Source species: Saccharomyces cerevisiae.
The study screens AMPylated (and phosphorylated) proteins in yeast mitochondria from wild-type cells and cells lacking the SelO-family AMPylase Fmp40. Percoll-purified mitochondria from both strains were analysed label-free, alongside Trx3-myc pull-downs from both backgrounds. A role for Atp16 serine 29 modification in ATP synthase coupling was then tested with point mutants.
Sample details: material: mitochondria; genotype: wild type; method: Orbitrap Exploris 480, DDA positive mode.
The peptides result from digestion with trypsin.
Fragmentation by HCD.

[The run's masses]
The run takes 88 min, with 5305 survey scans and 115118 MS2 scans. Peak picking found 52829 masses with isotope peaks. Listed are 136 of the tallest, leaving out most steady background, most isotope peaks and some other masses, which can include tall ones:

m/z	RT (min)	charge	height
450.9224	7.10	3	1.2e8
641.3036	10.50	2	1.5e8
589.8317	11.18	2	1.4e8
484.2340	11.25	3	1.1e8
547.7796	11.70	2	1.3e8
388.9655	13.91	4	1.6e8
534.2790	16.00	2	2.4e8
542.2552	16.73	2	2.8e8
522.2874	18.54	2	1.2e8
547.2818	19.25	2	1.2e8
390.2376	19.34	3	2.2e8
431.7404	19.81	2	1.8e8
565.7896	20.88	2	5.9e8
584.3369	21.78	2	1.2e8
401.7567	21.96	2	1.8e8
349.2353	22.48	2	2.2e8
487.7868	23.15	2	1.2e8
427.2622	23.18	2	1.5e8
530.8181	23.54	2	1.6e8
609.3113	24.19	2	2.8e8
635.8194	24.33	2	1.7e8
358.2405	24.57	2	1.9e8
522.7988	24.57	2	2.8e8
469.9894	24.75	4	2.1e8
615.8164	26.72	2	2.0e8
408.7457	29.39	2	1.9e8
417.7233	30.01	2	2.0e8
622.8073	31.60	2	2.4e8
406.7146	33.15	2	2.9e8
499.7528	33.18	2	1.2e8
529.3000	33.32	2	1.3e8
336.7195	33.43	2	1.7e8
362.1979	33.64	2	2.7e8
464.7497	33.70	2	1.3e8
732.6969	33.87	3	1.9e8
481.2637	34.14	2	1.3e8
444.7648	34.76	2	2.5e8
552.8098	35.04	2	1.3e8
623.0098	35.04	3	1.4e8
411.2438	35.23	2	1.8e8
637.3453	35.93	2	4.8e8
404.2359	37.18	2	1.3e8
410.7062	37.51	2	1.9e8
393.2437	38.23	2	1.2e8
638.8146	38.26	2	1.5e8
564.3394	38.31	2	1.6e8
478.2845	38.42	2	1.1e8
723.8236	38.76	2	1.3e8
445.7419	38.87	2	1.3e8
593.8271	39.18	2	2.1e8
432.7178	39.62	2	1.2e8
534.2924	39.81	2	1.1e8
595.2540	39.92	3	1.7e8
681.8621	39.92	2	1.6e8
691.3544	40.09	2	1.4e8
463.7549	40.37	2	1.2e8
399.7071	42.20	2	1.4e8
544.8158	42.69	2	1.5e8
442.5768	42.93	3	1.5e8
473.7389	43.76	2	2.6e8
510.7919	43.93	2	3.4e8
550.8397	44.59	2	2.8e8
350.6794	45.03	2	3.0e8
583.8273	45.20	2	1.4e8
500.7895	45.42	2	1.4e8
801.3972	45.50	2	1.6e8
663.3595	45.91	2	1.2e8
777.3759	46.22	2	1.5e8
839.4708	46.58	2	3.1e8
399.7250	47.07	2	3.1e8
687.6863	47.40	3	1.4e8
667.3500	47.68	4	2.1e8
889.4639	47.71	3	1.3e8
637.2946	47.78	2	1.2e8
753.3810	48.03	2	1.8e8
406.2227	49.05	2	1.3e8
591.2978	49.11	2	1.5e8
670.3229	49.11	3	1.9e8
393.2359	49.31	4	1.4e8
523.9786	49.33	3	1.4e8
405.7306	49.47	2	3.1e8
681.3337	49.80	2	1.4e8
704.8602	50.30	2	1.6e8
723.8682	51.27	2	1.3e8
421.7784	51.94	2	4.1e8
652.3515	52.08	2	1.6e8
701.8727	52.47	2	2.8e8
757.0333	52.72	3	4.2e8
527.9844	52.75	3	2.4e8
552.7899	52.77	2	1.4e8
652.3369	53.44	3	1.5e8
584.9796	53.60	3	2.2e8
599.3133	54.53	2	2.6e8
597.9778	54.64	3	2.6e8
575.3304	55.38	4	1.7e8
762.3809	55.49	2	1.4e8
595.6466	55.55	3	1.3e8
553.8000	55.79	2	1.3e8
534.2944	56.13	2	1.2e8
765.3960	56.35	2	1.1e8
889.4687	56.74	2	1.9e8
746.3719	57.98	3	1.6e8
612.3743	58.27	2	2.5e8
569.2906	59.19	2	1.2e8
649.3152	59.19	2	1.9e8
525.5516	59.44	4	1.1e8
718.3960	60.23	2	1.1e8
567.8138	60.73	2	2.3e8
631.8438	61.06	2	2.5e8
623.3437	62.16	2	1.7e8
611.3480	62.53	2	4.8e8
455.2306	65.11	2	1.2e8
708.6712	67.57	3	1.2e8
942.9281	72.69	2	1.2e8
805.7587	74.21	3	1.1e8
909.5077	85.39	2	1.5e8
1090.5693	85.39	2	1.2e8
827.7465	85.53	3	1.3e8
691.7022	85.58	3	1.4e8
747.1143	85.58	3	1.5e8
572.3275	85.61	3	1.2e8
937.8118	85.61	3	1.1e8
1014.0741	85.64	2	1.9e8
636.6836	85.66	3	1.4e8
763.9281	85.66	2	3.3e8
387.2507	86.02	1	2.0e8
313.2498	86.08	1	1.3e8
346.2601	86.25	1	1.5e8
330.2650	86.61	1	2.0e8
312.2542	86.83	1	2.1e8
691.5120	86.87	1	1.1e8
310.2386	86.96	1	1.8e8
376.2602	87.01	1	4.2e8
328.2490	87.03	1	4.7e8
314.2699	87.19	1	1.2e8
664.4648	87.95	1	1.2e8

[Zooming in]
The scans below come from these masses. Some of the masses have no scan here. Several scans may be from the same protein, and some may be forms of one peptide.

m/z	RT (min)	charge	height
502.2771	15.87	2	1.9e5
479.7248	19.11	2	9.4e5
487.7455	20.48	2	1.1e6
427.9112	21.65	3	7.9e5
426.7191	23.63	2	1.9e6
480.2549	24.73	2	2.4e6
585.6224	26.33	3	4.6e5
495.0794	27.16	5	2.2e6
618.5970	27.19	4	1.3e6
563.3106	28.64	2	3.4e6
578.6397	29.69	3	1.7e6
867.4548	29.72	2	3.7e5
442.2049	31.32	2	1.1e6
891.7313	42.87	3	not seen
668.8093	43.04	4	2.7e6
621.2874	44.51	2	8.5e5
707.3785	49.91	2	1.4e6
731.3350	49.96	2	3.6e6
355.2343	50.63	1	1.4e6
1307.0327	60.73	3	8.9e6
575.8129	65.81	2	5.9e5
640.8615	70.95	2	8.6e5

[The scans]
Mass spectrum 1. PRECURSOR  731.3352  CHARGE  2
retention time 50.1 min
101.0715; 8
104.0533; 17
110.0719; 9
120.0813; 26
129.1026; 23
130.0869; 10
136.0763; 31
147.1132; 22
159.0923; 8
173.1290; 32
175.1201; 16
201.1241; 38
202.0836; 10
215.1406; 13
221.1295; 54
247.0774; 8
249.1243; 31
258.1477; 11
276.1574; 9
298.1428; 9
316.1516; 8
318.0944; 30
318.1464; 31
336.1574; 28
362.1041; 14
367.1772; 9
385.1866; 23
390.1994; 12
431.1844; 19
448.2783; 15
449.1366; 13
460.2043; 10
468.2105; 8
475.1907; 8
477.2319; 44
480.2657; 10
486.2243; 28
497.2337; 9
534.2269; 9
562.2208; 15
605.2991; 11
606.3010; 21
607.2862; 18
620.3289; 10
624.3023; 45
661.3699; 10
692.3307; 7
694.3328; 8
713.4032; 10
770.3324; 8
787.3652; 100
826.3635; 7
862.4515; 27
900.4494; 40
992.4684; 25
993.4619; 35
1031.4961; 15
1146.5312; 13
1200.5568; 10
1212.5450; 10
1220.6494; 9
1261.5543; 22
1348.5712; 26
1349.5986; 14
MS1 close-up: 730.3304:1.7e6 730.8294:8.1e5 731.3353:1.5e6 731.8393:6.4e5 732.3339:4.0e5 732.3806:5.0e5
Assignment: LSDDMIYFSNEK
How sure: very high
Ion assignments: Imm-M at 104.0533, Imm-F at 120.0813, y1-H2O at 129.1026, y1-NH3 at 130.0869, Imm-Y at 136.0763, y1 at 147.1132, a2 at 173.1290, b2 at 201.1241, internal SN at 202.0836, internal DM at 247.0774, y2-H2O at 258.1477, y2 at 276.1574, b3-H2O at 298.1428, b3 at 316.1516, internal SDD at 318.0944, internal DDM at 362.1041, y3 at 390.1994, internal SDDM at 449.1366, y4-NH3 at 460.2043, internal DDMI at 475.1907, y4 at 477.2319, a5 at 534.2269, b5 at 562.2208, y5 at 624.3023, y6-NH3 at 770.3324, y6 at 787.3652, y7 at 900.4494, y8 at 1031.4961, y10 at 1261.5543, y11 at 1348.5712

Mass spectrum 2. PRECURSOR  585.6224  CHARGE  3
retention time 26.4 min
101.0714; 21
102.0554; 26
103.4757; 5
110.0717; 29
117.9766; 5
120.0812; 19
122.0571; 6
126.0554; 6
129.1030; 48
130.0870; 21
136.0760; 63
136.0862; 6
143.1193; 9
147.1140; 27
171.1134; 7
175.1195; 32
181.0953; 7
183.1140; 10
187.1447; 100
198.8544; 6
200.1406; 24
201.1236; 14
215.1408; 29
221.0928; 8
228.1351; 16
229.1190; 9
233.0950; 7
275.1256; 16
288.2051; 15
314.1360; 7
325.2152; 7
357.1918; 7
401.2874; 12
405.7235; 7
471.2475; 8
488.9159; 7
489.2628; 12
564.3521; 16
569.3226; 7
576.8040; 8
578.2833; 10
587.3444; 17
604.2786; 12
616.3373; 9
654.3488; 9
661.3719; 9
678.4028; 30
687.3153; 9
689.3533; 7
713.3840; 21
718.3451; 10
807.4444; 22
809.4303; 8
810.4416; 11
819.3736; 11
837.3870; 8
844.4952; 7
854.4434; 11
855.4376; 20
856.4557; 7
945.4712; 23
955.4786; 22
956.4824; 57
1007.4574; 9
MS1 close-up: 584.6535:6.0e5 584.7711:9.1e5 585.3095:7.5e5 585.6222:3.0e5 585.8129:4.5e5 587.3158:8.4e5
Assignment: HHTIDTNEENYILR
How sure: very high
Ion assignments: Imm-E at 102.0554, Imm-H at 110.0717, Imm-Y at 136.0760, y1 at 175.1195, b2 at 275.1256, y2 at 288.2051, y3 at 401.2874, b4-H2O at 471.2475, b4 at 489.2628, y4 at 564.3521, b5 at 604.2786, y5-NH3 at 661.3719, y5 at 678.4028, b6-H2O at 687.3153, y6 at 807.4444, b7 at 819.3736

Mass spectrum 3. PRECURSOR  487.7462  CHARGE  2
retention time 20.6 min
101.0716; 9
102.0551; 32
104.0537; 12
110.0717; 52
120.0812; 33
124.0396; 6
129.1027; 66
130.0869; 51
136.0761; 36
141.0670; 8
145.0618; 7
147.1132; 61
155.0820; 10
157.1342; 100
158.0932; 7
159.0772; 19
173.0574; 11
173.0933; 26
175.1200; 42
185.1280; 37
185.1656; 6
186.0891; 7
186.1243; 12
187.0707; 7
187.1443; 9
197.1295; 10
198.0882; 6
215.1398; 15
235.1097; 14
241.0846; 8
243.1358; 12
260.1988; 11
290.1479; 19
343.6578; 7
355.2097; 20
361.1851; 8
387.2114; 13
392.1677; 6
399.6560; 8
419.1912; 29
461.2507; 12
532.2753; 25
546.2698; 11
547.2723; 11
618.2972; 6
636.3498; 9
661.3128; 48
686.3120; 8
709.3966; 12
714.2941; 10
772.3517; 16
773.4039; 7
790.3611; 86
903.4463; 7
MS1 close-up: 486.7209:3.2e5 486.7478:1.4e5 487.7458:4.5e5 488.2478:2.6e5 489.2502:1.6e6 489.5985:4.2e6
Assignment: ALEEIEDR
How sure: very high
Ion assignments: Imm-E at 102.0551, a2 at 157.1342, y1-NH3 at 158.0932, y1 at 175.1200, b2 at 185.1280, y2 at 290.1479, y3 at 419.1912, y4 at 532.2753, y5 at 661.3128, y6-H2O at 772.3517, y6 at 790.3611, y7 at 903.4463

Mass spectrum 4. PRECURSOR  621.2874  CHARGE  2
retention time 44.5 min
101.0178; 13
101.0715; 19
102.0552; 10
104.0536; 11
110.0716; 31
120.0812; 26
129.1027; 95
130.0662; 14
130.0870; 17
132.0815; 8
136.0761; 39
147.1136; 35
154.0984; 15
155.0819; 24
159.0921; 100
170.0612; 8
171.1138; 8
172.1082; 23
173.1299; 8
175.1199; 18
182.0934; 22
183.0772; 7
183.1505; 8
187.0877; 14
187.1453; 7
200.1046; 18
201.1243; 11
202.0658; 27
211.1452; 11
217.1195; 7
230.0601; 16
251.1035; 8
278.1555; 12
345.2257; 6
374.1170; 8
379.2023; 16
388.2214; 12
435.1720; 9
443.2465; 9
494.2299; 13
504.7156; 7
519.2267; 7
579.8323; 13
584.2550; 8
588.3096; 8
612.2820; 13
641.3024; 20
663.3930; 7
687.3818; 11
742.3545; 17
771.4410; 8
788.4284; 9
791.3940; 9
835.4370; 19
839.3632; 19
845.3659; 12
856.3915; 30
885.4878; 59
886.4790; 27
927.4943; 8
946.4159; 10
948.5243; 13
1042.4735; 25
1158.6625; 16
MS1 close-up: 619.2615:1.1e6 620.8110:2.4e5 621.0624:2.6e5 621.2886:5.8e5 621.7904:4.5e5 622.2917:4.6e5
Assignment: QAWNTFDTMK
How sure: very high
Ion assignments: a1 at 101.0715, Imm-M at 104.0536, Imm-F at 120.0812, y1-H2O at 129.1027, y1-NH3 at 130.0870, y1 at 147.1136, Imm-W at 159.0921, a2 at 172.1082, b2-H2O at 182.0934, b2-NH3 at 183.0772, b2 at 200.1046, y2 at 278.1555, y3 at 379.2023, y4 at 494.2299, b5-NH3 at 584.2550, parent-H2O++ at 612.2820, y5 at 641.3024, y6 at 742.3545, y7-NH3 at 839.3632, b7-H2O at 845.3659, y7 at 856.3915, b8-H2O at 946.4159, y8 at 1042.4735

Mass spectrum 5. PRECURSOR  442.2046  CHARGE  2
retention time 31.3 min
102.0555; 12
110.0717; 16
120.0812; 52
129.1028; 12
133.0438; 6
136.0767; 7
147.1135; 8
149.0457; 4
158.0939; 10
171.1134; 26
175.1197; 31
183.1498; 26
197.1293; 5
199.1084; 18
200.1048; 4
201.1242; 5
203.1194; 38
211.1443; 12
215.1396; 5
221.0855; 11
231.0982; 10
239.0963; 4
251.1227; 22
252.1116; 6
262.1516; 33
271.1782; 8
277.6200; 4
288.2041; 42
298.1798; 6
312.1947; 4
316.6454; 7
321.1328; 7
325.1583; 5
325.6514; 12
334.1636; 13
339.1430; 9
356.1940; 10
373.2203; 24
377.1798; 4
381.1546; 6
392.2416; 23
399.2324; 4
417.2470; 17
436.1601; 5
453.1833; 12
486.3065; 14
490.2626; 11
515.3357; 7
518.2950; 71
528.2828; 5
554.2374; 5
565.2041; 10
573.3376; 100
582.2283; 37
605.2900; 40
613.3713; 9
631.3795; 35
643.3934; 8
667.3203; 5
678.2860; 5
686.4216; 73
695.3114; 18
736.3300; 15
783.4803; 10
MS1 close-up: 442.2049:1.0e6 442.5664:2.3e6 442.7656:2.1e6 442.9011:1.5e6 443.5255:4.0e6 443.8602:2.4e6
Assignment: FMDIDSR
How sure: very high
Ion assignments: Imm-F at 120.0812, y1-NH3 at 158.0939, y1 at 175.1197, a2 at 251.1227, y2 at 262.1516, y3 at 377.1798, y4 at 490.2626, y5 at 605.2900, y6 at 736.3300

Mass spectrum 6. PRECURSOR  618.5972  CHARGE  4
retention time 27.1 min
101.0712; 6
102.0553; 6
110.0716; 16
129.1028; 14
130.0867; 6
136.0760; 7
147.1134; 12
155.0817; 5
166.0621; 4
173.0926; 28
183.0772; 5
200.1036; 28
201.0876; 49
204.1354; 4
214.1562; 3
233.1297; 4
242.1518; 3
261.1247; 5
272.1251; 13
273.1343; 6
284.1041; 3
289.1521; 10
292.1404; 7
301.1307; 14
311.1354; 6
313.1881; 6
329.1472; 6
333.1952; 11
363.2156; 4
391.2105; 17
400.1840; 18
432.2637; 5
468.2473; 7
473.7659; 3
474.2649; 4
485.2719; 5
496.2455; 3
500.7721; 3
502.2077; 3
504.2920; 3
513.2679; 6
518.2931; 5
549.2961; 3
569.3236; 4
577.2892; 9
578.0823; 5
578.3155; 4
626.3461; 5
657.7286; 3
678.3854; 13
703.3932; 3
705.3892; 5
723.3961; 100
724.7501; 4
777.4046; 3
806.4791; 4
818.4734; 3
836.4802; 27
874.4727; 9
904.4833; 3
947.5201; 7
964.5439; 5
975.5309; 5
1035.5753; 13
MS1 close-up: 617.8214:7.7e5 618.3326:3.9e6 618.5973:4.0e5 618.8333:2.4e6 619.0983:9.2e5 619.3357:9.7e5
Assignment: YHSNPIEHVKPIHIKPLTYGK
How sure: high
Ion assignments: Imm-E at 102.0553, Imm-H at 110.0716, y1-H2O at 129.1028, y1-NH3 at 130.0867, Imm-Y at 136.0760, y1 at 147.1134, y2 at 204.1354, a2 at 273.1343, b2 at 301.1307, y4 at 468.2473, b4 at 502.2077, y6 at 678.3854, y7 at 806.4791

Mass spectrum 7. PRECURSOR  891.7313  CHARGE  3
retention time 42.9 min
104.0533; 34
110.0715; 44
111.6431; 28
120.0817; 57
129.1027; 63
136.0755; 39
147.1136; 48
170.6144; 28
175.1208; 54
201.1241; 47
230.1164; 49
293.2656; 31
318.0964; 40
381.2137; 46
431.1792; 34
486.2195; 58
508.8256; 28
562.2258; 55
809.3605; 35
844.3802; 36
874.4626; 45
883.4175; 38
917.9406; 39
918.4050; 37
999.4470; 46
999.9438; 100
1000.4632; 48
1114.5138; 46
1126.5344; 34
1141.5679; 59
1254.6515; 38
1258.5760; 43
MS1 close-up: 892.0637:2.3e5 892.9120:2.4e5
Assignment: LSDDMIYFSNEKDHHDSAWYAK isolated at M+1
How sure: moderate
Lower-ranked matches: LSDDMIYFSN(deam)EKDHHDSAWYAK [very low]
The 1 Da shift has two readings: isotope or deamidation.
Ion assignments under the best match: Imm-M at 104.0533, Imm-H at 110.0715, Imm-F at 120.0817, y1-H2O at 129.1027, Imm-Y at 136.0755, y1 at 147.1136, b2 at 201.1241, internal SDD at 318.0964, y3 at 381.2137, b4 at 431.1792, b5 at 562.2258, y14++ at 844.3802, y16++ at 999.4470, y16++ M+1 at 999.9438, y9 at 1114.5138

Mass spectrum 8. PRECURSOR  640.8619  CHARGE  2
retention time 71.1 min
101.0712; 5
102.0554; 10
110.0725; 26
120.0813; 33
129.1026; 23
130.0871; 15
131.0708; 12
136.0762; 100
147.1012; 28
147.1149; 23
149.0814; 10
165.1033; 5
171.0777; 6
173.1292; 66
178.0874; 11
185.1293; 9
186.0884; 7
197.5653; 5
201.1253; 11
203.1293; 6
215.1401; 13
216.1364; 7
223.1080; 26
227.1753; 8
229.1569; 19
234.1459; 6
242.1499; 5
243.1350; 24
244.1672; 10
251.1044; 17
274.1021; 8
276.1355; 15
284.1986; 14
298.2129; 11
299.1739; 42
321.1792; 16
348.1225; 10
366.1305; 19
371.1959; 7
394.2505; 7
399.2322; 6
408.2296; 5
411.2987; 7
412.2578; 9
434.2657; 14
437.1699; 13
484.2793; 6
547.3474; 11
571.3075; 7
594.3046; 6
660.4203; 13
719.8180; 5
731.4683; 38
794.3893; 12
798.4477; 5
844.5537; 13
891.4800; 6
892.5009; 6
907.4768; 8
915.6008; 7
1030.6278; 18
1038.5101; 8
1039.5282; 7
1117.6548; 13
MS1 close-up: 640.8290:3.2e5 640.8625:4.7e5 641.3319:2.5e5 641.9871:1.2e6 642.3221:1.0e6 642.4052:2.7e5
Assignment: YSDAIAIILSSK
How sure: very high
Ion assignments: y1-H2O at 129.1026, y1-NH3 at 130.0871, Imm-Y at 136.0762, y1 at 147.1149, internal LS-CO at 173.1292, internal AI at 185.1293, internal LS at 201.1253, y2-H2O at 216.1364, a2 at 223.1080, internal II at 227.1753, y2 at 234.1459, b2 at 251.1044, internal IAI at 298.2129, y3 at 321.1792, b3-H2O at 348.1225, b3 at 366.1305, internal DAIA at 371.1959, internal IAII at 411.2987, y4 at 434.2657, b4 at 437.1699, y5 at 547.3474, y6 at 660.4203, y7 at 731.4683, y8 at 844.5537, y9 at 915.6008, y10 at 1030.6278, y11 at 1117.6548

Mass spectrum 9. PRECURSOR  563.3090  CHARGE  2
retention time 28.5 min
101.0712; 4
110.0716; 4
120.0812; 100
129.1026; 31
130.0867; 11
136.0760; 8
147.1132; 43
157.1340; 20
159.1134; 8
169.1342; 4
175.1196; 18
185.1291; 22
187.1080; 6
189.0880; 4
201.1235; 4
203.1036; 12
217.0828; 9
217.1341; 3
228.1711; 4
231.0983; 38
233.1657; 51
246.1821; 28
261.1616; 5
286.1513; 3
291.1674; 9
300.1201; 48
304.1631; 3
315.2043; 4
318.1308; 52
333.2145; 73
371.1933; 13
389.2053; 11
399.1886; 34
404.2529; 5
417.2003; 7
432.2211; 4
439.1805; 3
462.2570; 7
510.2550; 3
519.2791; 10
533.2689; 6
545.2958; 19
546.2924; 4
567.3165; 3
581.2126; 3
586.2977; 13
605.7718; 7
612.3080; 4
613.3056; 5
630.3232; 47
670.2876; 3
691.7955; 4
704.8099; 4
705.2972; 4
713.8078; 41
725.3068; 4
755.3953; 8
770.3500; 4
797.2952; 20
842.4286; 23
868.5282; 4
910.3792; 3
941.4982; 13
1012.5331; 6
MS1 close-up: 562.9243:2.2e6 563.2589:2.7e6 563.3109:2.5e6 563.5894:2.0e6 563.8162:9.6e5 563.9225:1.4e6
Assignment: LAVSSTYIGSK
How sure: high
Ion assignments: y1-H2O at 129.1026, y1-NH3 at 130.0867, Imm-Y at 136.0760, y1 at 147.1132, a2 at 157.1340, b2 at 185.1291, y3 at 291.1674, y4 at 404.2529, y5 at 567.3165, y7 at 755.3953, y8 at 842.4286, y9 at 941.4982, y10 at 1012.5331

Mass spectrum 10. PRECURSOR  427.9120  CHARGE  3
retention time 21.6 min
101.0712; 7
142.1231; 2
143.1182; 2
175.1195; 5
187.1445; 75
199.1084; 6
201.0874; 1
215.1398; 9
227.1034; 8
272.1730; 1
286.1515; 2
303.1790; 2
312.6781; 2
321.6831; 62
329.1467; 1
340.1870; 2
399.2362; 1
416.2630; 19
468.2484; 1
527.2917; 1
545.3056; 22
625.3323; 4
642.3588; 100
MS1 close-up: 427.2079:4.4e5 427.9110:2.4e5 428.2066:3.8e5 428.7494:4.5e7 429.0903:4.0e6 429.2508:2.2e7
Assignment: no peptide assigned

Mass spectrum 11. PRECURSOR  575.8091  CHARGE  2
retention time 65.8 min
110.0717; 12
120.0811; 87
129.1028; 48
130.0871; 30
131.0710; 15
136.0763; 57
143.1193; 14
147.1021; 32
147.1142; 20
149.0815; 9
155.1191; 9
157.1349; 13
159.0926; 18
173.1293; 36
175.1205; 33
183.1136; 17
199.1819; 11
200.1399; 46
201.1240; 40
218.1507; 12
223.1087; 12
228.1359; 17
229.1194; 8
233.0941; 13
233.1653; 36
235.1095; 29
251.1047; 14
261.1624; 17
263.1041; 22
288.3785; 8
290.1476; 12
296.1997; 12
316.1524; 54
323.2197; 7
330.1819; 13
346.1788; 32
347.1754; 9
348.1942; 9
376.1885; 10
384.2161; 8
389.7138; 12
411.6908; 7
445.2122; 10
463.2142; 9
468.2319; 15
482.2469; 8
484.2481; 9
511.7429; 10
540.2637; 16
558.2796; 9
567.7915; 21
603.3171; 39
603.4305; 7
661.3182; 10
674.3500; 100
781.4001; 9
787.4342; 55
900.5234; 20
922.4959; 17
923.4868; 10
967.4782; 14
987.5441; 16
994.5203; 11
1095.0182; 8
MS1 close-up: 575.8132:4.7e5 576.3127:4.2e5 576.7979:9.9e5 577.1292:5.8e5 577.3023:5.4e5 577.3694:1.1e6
Assignment: YSLIAALEDR
How sure: very high
Ion assignments: Imm-Y at 136.0763, y1 at 175.1205, a2 at 223.1087, b2-H2O at 233.0941, b2 at 251.1047, y2 at 290.1476, b3-H2O at 346.1788, y5 at 603.3171, y6 at 674.3500, y7 at 787.4342, y8 at 900.5234, y9 at 987.5441

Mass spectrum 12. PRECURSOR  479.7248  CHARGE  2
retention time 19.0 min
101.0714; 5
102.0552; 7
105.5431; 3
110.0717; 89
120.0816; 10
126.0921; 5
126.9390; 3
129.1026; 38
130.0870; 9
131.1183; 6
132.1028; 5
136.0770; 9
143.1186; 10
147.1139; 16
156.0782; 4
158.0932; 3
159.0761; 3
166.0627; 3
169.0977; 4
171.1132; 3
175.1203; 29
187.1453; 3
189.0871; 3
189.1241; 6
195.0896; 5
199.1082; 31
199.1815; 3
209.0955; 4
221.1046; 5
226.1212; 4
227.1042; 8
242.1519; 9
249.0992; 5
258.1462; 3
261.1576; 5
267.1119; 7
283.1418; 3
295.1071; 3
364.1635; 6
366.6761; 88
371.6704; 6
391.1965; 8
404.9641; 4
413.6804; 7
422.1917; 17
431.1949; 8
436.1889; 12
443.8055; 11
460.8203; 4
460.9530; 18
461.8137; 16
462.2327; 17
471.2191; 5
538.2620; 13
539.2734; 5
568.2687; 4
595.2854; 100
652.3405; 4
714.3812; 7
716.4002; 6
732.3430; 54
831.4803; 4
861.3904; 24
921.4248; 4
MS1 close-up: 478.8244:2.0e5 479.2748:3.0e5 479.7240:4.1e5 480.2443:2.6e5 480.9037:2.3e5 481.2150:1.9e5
Assignment: PEHGFSER
How sure: very high
Ion assignments: Imm-E at 102.0552, Imm-H at 110.0717, Imm-F at 120.0816, y1-NH3 at 158.0932, y1 at 175.1203, internal HG at 195.0896, a2 at 199.1082, b2-H2O at 209.0955, b2 at 227.1042, internal EH-H2O at 249.0992, internal EH at 267.1119, b3 at 364.1635, y6++ at 366.6761, y3 at 391.1965, y7-H2O++ at 422.1917, y7++ at 431.1949, y4 at 538.2620, y5 at 595.2854, y6 at 732.3430, y7 at 861.3904

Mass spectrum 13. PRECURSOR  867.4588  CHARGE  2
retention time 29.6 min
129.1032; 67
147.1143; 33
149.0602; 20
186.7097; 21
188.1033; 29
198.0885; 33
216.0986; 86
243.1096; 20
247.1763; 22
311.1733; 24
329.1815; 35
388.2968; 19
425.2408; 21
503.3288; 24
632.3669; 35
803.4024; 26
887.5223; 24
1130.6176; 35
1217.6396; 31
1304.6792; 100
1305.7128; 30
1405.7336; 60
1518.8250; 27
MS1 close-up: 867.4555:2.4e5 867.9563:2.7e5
Assignment: NTLTSSNEAALEDIKK
How sure: high
Ion assignments: y1-H2O at 129.1032, y1 at 147.1143, a2 at 188.1033, b2-H2O at 198.0885, b2 at 216.0986, b3-H2O at 311.1733, b3 at 329.1815, y3 at 388.2968, y4 at 503.3288, y5 at 632.3669, y8 at 887.5223, y10 at 1130.6176, y11 at 1217.6396, y12 at 1304.6792, y13 at 1405.7336, y14 at 1518.8250

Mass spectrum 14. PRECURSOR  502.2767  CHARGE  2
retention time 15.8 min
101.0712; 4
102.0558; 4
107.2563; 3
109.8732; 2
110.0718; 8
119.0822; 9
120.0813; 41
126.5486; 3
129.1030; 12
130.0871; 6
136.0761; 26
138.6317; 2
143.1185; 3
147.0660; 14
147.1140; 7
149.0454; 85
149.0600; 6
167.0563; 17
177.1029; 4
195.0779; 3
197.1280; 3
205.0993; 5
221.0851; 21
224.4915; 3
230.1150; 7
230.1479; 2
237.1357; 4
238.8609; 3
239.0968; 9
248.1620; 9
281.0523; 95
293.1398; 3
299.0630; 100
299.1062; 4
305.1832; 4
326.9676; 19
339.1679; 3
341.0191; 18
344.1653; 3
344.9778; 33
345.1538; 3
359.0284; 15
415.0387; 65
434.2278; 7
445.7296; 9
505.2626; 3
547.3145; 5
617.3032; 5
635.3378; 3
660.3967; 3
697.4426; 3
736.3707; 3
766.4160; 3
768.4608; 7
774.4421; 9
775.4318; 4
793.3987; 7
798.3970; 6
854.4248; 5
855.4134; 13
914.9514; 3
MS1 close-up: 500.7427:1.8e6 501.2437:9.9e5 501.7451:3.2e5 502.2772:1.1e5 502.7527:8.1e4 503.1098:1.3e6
Assignment: TQNIIADTK
How sure: high
Ion assignments: Imm-Q at 101.0712, y1-H2O at 129.1030, y1-NH3 at 130.0871, y1 at 147.1140, b2 at 230.1150, y2 at 248.1620, y4 at 434.2278, y5 at 547.3145, y6 at 660.3967, y7 at 774.4421

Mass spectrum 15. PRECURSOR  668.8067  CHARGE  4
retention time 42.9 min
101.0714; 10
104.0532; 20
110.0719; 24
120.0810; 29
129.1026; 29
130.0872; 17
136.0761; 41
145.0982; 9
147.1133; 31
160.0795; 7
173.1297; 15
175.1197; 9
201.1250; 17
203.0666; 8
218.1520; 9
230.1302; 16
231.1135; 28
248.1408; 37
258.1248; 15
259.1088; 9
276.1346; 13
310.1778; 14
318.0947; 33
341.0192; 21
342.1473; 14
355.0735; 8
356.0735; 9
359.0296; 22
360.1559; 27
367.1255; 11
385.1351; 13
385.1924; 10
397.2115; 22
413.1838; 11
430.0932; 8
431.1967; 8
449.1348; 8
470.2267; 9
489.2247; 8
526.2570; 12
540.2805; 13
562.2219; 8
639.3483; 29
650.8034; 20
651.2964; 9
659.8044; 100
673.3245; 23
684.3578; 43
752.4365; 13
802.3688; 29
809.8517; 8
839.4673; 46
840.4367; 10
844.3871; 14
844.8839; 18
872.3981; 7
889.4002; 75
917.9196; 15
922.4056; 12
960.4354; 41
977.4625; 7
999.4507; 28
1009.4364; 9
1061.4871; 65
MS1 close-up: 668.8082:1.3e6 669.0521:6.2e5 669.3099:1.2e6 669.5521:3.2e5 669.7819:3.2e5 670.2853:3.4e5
Relative to scan 1, the neutral mass is about 1210.54 Da heavier. Recurring here: scan 1's b2, b5 and y1.
Assignment: LSDDMIYFSNEKDHHDSAWYAK
How sure: high
Ion assignments: Imm-M at 104.0532, Imm-H at 110.0719, Imm-F at 120.0810, y1-H2O at 129.1026, y1-NH3 at 130.0872, Imm-Y at 136.0761, y1 at 147.1133, a2 at 173.1297, b2 at 201.1250, y2 at 218.1520, internal SDD at 318.0947, internal SDDM at 449.1348, b5 at 562.2219, y14++ at 844.3871, y14++ M+1 at 844.8839, y15++ at 917.9196, y8-NH3 at 960.4354, y8 at 977.4625, y16++ at 999.4507

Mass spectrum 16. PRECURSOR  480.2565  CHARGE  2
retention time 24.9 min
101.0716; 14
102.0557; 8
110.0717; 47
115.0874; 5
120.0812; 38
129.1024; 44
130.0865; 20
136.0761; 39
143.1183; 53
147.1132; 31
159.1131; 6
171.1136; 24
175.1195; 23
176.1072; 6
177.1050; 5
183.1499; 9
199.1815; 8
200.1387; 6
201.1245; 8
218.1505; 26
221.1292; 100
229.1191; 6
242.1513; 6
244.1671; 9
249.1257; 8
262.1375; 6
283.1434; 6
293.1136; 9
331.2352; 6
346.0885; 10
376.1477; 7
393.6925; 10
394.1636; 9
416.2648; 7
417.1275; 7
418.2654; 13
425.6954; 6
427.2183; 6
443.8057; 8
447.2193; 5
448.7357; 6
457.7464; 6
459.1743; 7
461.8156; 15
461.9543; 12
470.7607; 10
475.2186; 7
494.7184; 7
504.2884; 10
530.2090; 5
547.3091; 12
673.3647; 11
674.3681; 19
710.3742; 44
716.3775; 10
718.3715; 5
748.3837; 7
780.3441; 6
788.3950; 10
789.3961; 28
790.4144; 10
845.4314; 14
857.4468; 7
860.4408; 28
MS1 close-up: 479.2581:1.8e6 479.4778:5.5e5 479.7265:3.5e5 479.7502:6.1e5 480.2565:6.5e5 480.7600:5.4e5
Assignment: VADDDILAK
How sure: very high
Ion assignments: y1-H2O at 129.1024, y1-NH3 at 130.0865, a2 at 143.1183, y1 at 147.1132, b2 at 171.1136, y2-H2O at 200.1387, y2-NH3 at 201.1245, y2 at 218.1505, y3 at 331.2352, internal DDD at 346.0885, internal ADDD at 417.1275, internal DDDI at 459.1743, y6 at 674.3681, y7 at 789.3961, y8 at 860.4408

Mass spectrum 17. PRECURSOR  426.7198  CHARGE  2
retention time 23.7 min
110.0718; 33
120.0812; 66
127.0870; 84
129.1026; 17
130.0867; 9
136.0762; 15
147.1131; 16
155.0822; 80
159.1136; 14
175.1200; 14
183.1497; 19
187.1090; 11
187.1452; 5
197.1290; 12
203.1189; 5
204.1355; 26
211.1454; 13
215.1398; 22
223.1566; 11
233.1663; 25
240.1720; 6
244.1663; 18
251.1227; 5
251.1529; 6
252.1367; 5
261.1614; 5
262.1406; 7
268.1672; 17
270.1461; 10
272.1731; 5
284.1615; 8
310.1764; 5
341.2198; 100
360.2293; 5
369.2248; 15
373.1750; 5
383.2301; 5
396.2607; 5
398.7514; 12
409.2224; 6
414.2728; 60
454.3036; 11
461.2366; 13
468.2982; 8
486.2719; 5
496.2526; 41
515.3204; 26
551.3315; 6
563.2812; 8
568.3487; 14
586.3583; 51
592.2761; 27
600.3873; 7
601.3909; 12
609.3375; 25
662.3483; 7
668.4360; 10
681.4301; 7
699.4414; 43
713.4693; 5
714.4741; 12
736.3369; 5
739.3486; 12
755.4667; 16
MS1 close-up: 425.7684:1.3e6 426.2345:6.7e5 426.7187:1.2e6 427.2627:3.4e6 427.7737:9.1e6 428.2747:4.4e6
Assignment: LFMAQDK
How sure: very high
Ion assignments: Imm-F at 120.0812, y1-H2O at 129.1026, y1-NH3 at 130.0867, y1 at 147.1131, a2 at 233.1663, b2 at 261.1614, y2 at 262.1406, y3-NH3 at 373.1750, y4 at 461.2366, y5 at 592.2761, y6 at 739.3486
Further peaks fit a co-eluting peptide: GPLATPIGK (2+, m/z 427.26): b2 at 155.0822, y2 at 204.1355, b3 at 268.1672, y4 at 414.2728, y5 at 515.3204, y6 at 586.3583, y7 at 699.4414

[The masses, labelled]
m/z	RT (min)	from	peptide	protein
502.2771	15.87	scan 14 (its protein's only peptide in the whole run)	TQNIIADTK	APE3 (rests on one peptide)
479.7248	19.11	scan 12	PEHGFSER	COQ9
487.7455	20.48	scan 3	ALEEIEDR	CCM1
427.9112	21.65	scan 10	unknown	-
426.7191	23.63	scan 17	LFMAQDK	COQ9
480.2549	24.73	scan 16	VADDDILAK	CCM1
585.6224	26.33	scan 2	HHTIDTNEENYILR	YOR289W
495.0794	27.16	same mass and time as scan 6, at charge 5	YHSNPIEHVKPIHIKPLTYGK	COQ9
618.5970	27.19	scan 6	YHSNPIEHVKPIHIKPLTYGK	COQ9
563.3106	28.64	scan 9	LAVSSTYIGSK	COQ9
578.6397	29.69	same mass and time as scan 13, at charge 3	NTLTSSNEAALEDIKK	CCM1
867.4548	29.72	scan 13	NTLTSSNEAALEDIKK	CCM1
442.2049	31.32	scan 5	FMDIDSR	CCM1
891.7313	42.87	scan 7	LSDDMIYFSNEKDHHDSAWYAK isolated at M+1 (uncertain)	COQ9
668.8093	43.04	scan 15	LSDDMIYFSNEKDHHDSAWYAK	COQ9
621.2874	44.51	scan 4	QAWNTFDTMK	CCM1
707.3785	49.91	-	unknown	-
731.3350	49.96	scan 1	LSDDMIYFSNEK	COQ9
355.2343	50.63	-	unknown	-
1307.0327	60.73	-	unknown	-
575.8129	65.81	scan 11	YSLIAALEDR	YOR289W
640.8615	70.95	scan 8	YSDAIAIILSSK	CCM1

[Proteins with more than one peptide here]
- Scans 1, 6, 7, 9, 12, 15 and 17: 6 peptides of Ubiquinone biosynthesis protein COQ9, mitochondrial (COQ9, Q05779). These scans cover residues 17-37, 54-61, 170-191 and 193-210 of its 260 residues.
- Scans 2 and 11: 2 peptides of Uncharacterized protein YOR289W (YOR289W, Q12012). These scans cover residues 80-93 and 111-120 of its 251 residues.
- Scans 3, 4, 5, 8, 13 and 16: 6 peptides of Mitochondrial 15S rRNA processing factor CCM1 (CCM1, P48237). These scans cover residues 144-152, 176-182, 338-347, 587-602, 802-813 and 829-836 of its 864 residues.